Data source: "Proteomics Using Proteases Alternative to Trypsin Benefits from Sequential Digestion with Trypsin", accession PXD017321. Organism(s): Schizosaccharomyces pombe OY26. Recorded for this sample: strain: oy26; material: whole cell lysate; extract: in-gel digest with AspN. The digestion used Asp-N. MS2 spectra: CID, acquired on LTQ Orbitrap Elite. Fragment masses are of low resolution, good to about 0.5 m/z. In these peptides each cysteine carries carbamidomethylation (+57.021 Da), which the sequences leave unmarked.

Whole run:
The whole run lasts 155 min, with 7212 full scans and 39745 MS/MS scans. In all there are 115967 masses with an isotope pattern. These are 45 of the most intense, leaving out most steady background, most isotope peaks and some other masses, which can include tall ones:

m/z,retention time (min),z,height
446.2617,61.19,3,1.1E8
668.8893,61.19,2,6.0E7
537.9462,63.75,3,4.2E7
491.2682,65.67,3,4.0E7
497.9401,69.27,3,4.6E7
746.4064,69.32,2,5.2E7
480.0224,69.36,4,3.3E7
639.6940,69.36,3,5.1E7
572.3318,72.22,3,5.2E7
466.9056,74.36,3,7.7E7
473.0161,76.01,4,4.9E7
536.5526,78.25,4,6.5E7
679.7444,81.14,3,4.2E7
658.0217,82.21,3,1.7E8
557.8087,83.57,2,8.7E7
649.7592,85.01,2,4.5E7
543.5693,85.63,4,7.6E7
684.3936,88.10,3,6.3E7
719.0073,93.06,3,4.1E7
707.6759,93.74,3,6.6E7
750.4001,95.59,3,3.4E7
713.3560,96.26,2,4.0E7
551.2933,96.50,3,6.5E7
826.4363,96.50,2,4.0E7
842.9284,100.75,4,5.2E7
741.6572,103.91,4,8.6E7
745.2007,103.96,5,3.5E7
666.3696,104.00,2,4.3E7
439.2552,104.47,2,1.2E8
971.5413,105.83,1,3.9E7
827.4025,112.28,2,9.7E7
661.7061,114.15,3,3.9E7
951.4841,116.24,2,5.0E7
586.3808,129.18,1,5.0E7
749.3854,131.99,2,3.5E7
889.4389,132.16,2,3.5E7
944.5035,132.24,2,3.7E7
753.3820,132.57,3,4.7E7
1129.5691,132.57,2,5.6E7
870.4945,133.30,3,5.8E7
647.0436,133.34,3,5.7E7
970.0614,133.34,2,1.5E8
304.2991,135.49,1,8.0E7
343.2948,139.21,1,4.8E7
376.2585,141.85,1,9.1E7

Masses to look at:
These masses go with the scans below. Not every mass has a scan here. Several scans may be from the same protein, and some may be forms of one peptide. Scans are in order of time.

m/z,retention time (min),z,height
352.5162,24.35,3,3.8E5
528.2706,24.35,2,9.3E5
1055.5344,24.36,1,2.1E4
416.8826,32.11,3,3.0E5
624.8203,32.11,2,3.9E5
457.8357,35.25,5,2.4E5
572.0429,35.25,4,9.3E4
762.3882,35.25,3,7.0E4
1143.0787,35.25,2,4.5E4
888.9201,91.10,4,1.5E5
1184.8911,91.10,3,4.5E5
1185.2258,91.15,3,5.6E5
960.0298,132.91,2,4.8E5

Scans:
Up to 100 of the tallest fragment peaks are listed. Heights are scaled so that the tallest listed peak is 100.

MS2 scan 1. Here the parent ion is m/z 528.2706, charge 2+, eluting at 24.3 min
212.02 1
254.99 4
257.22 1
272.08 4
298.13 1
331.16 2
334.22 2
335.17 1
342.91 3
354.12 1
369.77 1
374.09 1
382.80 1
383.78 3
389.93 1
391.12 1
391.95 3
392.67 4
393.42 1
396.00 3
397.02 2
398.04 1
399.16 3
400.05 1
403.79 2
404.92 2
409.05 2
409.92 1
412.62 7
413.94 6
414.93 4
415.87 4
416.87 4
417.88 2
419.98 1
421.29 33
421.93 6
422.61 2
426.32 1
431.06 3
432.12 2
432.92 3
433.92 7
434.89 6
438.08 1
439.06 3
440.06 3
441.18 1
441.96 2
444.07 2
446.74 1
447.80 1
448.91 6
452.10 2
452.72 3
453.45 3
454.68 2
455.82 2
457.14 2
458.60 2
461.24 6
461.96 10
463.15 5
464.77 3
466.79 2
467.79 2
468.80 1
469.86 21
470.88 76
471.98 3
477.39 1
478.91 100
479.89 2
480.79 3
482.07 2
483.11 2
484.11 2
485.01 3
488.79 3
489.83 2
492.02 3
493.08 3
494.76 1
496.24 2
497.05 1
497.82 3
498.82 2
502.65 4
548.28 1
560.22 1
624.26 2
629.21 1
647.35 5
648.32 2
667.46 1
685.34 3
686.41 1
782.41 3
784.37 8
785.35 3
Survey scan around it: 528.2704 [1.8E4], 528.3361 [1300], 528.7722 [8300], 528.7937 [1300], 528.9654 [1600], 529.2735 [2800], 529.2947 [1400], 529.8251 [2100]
Potential peptides: {"DRHSQTGRV": "confident"}
Protein: Ribosome-associated protein oga1 (oga1, O42914)
Fragment matches: 647.35: y6, 784.37: y7, 470.88: y8^2, 272.08: b2, 496.24: b4, 782.41: b7, 469.86: b8^2, 461.96: y8-H2O^2, 254.99: b2-NH3, 648.32: y6 isotope, 785.35: y7 isotope

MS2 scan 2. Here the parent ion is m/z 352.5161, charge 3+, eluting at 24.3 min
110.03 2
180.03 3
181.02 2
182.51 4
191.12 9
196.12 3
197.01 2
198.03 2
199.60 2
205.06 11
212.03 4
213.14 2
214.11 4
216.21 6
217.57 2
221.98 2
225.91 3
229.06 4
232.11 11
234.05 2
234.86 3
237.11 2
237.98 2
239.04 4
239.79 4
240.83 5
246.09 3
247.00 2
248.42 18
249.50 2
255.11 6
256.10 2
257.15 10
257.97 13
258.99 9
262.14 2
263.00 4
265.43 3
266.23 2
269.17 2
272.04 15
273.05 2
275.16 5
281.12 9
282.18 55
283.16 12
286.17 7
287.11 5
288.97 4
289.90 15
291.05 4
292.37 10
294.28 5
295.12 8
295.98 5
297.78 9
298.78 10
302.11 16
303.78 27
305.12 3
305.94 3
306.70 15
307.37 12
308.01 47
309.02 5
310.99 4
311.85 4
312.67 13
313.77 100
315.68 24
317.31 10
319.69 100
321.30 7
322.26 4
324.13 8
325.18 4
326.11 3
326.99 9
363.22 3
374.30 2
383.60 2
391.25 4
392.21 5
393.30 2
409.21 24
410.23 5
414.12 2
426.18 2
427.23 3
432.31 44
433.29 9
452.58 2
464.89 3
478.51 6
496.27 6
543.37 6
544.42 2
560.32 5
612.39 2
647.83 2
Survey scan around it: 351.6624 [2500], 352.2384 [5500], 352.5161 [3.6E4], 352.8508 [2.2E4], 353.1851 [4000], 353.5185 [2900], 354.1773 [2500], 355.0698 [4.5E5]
Potential peptides: {"DRHSQTGRV": "confident"}
Protein: Ribosome-associated protein oga1 (oga1, O42914)
Fragment matches: 432.31: y4, 560.32: y5, 281.12: y5^2, 324.13: y6^2, 409.21: b3, 205.06: b3^2, 496.27: b4, 312.67: b5^2, 313.77: b8^3, 257.15: y2-NH3, 303.78: b5-H2O^2, 110.03: immonium H, 410.23: b3 isotope, 433.29: y4 isotope

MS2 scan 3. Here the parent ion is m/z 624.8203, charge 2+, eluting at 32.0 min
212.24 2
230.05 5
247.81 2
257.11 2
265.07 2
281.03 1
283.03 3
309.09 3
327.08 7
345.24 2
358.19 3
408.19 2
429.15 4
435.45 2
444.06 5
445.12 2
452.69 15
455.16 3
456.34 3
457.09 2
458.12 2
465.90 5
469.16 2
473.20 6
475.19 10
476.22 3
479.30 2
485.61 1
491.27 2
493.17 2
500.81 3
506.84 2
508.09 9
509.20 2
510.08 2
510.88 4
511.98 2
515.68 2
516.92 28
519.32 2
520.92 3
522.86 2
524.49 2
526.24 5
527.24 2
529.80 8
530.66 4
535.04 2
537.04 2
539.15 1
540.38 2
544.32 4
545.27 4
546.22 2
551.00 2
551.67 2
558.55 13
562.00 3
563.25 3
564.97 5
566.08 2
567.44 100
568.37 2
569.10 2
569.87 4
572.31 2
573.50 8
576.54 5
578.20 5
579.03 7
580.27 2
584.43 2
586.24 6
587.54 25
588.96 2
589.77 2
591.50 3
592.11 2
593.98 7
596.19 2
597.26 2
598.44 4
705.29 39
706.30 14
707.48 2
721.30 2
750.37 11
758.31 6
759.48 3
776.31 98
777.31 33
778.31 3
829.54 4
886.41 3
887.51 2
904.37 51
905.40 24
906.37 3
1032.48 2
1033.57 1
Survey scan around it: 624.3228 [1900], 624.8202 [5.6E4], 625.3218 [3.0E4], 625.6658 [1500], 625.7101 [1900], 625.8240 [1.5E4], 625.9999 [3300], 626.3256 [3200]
Potential peptides: {"DTKKATERGWG": "confident"}
Protein: Ribosome-associated protein oga1 (oga1, O42914)
Fragment matches: 475.19: y4, 705.29: y6, 776.31: y7, 904.37: y8, 452.69: y8^2, 1032.48: y9, 516.92: y9^2, 567.44: y10^2, 345.24: b3, 473.20: b4, 544.32: b5, 587.54: b10^2, 458.12: y4-NH3, 586.24: y5-H2O, 758.31: y7-H2O, 886.41: y8-H2O, 327.08: b3-H2O, 455.16: b4-H2O, 526.24: b5-H2O, 476.22: y4 isotope, 706.30: y6 isotope, 759.48: y7-H2O isotope, 777.31: y7 isotope, 887.51: y8-H2O isotope, 905.40: y8 isotope, 1033.57: y9 isotope

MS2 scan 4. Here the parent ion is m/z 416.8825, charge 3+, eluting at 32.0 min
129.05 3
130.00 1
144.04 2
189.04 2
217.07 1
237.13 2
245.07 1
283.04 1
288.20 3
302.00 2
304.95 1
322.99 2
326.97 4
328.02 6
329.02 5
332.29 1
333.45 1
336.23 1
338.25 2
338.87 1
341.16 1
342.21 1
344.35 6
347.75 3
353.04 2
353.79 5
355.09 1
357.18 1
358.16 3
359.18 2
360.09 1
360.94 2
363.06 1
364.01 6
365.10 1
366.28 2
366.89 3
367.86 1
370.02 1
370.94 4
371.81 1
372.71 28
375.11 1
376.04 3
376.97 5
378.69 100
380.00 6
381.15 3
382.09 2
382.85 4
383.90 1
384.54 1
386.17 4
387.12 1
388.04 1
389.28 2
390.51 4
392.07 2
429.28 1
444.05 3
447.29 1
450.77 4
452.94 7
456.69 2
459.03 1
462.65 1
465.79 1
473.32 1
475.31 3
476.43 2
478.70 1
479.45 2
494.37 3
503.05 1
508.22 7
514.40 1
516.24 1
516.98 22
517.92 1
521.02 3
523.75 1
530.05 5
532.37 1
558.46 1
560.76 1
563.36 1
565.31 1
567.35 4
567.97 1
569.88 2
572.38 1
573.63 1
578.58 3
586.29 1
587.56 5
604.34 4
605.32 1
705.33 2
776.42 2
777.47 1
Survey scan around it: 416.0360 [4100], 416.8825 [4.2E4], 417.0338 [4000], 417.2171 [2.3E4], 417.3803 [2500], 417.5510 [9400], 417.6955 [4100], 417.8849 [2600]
Same neutral mass as scan 3, in a different charge state and at about the same time. Recurring here: scan 3's y4, y6, y8^2, y9^2 and y10^2.
Potential peptides: {"DTKKATERGWG": "confident"}
Protein: Ribosome-associated protein oga1 (oga1, O42914)
Fragment matches: 475.31: y4, 604.34: y5, 705.33: y6, 452.94: y8^2, 516.98: y9^2, 567.35: y10^2, 494.37: b9^2, 372.71: y10-H2O^3, 189.04: a2, 378.69: y10^3 or b7-H2O^2, 605.32: y5 isotope

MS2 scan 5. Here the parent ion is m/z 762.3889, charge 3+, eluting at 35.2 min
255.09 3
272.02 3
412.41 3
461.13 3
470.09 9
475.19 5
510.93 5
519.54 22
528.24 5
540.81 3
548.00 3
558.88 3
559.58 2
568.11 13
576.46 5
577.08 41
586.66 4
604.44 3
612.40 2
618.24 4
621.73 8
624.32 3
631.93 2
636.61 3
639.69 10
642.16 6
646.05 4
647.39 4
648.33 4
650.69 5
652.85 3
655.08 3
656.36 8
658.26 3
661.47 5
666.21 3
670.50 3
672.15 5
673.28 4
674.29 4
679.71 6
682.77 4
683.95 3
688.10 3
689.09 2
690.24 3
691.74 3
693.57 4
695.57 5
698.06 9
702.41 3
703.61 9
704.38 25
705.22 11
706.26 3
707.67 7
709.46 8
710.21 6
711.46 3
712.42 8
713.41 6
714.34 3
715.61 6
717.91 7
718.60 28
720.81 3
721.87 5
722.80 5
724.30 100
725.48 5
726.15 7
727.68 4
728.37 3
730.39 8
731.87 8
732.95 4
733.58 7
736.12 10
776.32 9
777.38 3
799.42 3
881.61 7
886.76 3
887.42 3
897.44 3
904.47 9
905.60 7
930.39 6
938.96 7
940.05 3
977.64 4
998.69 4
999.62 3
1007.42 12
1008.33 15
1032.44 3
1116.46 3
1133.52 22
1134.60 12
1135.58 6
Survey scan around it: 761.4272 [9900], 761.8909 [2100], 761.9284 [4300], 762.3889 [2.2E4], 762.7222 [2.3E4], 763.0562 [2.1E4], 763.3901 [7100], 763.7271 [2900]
Relative to scan 3, this peptide measures about 1036.52 Da heavier. The peaks in common include scan 3's y4, y7, y8 and y9.
Potential peptides: {"DRHSQTGRVDTKKATERGWG": "confident"}
Protein: Ribosome-associated protein oga1 (oga1, O42914)
Fragment matches: 475.19: y4, 776.32: y7, 904.47: y8, 1032.44: y9, 1133.52: y10, 1007.42: y18^2, 724.30: y19^3, 272.02: b2, 624.32: b5, 470.09: b8^2, 519.54: b9^2, 577.08: b10^2, 568.11: b10-H2O^2 or b10-NH3^2, 777.38: y7 isotope, 1134.60: y10 isotope

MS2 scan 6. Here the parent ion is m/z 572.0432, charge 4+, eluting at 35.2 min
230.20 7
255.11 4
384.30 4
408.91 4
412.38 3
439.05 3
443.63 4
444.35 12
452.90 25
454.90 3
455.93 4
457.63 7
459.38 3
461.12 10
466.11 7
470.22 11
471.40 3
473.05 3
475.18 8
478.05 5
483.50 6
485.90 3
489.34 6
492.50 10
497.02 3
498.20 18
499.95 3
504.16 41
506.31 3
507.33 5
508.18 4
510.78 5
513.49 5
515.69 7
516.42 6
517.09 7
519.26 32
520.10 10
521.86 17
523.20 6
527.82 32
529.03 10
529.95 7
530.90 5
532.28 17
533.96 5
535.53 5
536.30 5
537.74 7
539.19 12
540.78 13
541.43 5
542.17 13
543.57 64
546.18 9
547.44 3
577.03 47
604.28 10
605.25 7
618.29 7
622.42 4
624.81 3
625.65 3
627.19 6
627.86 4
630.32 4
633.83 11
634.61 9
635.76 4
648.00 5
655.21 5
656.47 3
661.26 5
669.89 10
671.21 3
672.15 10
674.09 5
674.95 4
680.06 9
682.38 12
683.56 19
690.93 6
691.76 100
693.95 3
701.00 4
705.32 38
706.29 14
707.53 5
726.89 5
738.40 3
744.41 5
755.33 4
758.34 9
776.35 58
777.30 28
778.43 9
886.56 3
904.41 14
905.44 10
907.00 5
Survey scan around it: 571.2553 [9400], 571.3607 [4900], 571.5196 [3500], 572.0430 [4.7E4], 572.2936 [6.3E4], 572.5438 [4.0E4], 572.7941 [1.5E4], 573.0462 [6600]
Same neutral mass as scan 5, in a different charge state and at about the same time. Shared peaks include scan 5's b9^2, b10^2, y4, y7 and y8.
Potential peptides: {"DRHSQTGRVDTKKATERGWG": "confident"}
Protein: Ribosome-associated protein oga1 (oga1, O42914)
Fragment matches: 475.18: y4, 604.28: y5, 705.32: y6, 776.35: y7, 904.41: y8, 452.90: y8^2, 672.15: y18^3, 519.26: b9^2, 577.03: b10^2, 691.76: b12^2, 504.16: b13^3, 527.82: b14^3, 758.34: y7-H2O, 682.38: b12-H2O^2, 706.29: y6 isotope, 777.30: y7 isotope, 905.44: y8 isotope

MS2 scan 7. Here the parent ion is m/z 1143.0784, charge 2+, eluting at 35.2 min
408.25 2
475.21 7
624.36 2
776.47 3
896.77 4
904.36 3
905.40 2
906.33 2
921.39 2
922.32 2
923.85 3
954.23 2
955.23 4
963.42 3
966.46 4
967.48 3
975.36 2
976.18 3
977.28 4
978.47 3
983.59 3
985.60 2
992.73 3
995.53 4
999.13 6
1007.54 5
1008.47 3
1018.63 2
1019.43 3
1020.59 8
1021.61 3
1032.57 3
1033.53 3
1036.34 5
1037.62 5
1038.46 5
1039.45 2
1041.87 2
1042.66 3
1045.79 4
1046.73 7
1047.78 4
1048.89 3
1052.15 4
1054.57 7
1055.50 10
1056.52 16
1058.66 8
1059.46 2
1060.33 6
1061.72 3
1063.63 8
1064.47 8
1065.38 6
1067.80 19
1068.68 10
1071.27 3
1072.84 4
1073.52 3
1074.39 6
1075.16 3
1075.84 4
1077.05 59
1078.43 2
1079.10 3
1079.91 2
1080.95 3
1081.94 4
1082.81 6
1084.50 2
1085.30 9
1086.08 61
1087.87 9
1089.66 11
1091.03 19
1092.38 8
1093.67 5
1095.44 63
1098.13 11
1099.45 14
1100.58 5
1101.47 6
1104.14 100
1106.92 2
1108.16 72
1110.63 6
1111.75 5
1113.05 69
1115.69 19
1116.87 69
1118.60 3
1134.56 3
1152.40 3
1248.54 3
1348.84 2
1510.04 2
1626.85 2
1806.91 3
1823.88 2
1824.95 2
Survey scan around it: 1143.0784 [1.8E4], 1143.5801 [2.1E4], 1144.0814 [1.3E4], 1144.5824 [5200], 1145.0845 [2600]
Same neutral mass as scan 6, at another charge and at about the same time. Recurring here: that scan's y4, y7 and y8.
Potential peptides: {"DRHSQTGRVDTKKATERGWG": "confident"}
Protein: Ribosome-associated protein oga1 (oga1, O42914)
Fragment matches: 475.21: y4, 776.47: y7, 904.36: y8, 1032.57: y9, 1248.54: y11, 624.36: b5, 1037.62: b9, 1115.69: y10-H2O, 921.39: b8-NH3, 1019.43: b9-H2O, 1020.59: b9-NH3, 905.40: y8 isotope, 1021.61: b9-NH3 isotope

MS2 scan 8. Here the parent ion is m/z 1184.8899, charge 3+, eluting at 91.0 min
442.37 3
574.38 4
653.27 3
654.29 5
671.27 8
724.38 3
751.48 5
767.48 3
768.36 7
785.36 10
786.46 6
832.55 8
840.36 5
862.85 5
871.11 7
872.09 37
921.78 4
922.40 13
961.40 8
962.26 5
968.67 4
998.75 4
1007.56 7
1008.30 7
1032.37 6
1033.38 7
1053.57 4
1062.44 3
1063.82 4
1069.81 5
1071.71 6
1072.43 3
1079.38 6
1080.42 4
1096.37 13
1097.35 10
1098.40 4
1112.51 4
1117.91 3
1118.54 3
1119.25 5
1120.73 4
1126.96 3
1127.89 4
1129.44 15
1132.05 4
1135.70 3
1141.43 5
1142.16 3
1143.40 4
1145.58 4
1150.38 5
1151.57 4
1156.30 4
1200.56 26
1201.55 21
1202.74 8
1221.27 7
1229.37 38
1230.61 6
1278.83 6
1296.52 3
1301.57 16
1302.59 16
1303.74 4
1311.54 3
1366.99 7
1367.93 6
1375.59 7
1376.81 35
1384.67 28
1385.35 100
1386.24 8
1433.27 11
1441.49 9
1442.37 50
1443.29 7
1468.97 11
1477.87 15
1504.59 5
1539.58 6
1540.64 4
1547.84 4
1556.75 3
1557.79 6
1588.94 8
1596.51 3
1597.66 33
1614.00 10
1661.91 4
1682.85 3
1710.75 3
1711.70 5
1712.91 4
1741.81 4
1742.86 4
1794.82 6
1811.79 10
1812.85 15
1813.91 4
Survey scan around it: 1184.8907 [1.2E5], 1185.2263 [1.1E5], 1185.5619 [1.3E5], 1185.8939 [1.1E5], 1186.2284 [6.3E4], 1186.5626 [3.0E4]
Potential peptides: {"DLVNSAANPDVAENEGNTPSGAQTPAAEEENVKTL": "confident"}
Protein: Ribosome-associated protein oga1 (oga1, O42914)
Fragment matches: 574.38: y5, 961.40: y8, 1032.37: y9, 1200.56: y11, 1301.57: y12, 1557.79: y15, 1741.81: y17, 922.40: y18^2, 1007.56: y20^2, 1129.44: y22^2, 1229.37: y24^2, 1384.67: y27^2, 1441.49: y28^2, 671.27: b7, 785.36: b8, 1096.37: b11, 1539.58: b15, 1811.79: b18, 1062.44: b22^2, 653.27: b7-H2O, 654.29: b7-NH3, 786.46: b8 isotope, 962.26: y8 isotope, 1097.35: b11 isotope, 1201.55: y11 isotope, 1302.59: y12 isotope, 1540.64: b15 isotope, 1742.86: y17 isotope

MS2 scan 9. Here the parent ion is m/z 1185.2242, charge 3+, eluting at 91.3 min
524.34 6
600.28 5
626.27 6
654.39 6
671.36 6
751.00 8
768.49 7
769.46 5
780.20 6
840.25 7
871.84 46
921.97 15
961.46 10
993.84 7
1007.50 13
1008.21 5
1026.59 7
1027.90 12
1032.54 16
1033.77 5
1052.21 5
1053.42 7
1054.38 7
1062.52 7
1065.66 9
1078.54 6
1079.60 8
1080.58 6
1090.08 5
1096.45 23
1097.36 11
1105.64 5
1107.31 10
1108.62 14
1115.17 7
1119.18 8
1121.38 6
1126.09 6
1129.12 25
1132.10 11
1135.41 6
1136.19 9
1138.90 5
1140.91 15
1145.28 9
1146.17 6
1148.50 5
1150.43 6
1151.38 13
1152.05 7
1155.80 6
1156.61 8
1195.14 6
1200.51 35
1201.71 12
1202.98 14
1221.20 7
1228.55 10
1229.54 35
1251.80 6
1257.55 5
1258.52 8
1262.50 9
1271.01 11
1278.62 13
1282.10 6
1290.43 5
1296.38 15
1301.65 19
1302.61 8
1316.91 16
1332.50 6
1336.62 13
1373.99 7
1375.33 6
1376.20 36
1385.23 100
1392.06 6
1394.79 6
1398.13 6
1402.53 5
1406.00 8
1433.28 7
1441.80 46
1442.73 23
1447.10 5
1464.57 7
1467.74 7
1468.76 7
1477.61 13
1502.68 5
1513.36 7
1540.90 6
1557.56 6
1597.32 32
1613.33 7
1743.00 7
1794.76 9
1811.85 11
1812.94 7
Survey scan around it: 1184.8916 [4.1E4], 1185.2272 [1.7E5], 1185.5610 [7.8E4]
Potential peptides: {"DLVNSAANPDVAENEGNTPSGAQTPAAEEENVKTL with an M+1 precursor": "likely"}
Protein: Ribosome-associated protein oga1 (oga1, O42914), if the peptide is right
Fragment matches: 961.46: y8, 1032.54: y9, 1200.51: y11, 1301.65: y12, 1557.56: y15, 871.84: y17^2, 921.97: y18^2, 1007.50: y20^2, 1129.12: y22^2, 1229.54: y24^2, 1336.62: y26^2, 1441.80: y28^2, 1477.61: y29^2, 1613.33: y32^2, 600.28: b6, 671.36: b7, 1096.45: b11, 1811.85: b18, 1062.52: b22^2, 1078.54: b11-H2O, 1150.43: b12-NH3, 1794.76: b18-NH3, 1278.62: y25^2 or b13-H2O, 1296.38: b13 or b27^2, 1097.36: b11 isotope, 1302.61: y12 isotope, 1812.94: b18 isotope

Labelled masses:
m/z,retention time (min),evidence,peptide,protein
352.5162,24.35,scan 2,DRHSQTGRV,oga1
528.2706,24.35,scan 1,DRHSQTGRV,oga1
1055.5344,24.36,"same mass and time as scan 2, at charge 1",DRHSQTGRV,oga1
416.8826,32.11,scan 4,DTKKATERGWG,oga1
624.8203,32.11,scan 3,DTKKATERGWG,oga1
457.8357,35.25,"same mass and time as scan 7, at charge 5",DRHSQTGRVDTKKATERGWG,oga1
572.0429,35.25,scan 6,DRHSQTGRVDTKKATERGWG,oga1
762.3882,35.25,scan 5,DRHSQTGRVDTKKATERGWG,oga1
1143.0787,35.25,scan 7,DRHSQTGRVDTKKATERGWG,oga1
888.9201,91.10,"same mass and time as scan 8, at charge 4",DLVNSAANPDVAENEGNTPSGAQTPAAEEENVKTL,oga1
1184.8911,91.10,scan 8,DLVNSAANPDVAENEGNTPSGAQTPAAEEENVKTL,oga1
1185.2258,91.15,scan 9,DLVNSAANPDVAENEGNTPSGAQTPAAEEENVKTL with an M+1 precursor (uncertain),"oga1, if the peptide is right"
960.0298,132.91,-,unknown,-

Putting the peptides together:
- Scans 1, 2, 3, 4, 5, 6, 7 and 8: 4 peptides of Ribosome-associated protein oga1 (oga1, O42914). These scans cover residues 123-177 of its 284 residues. Scan 9 may belong here too.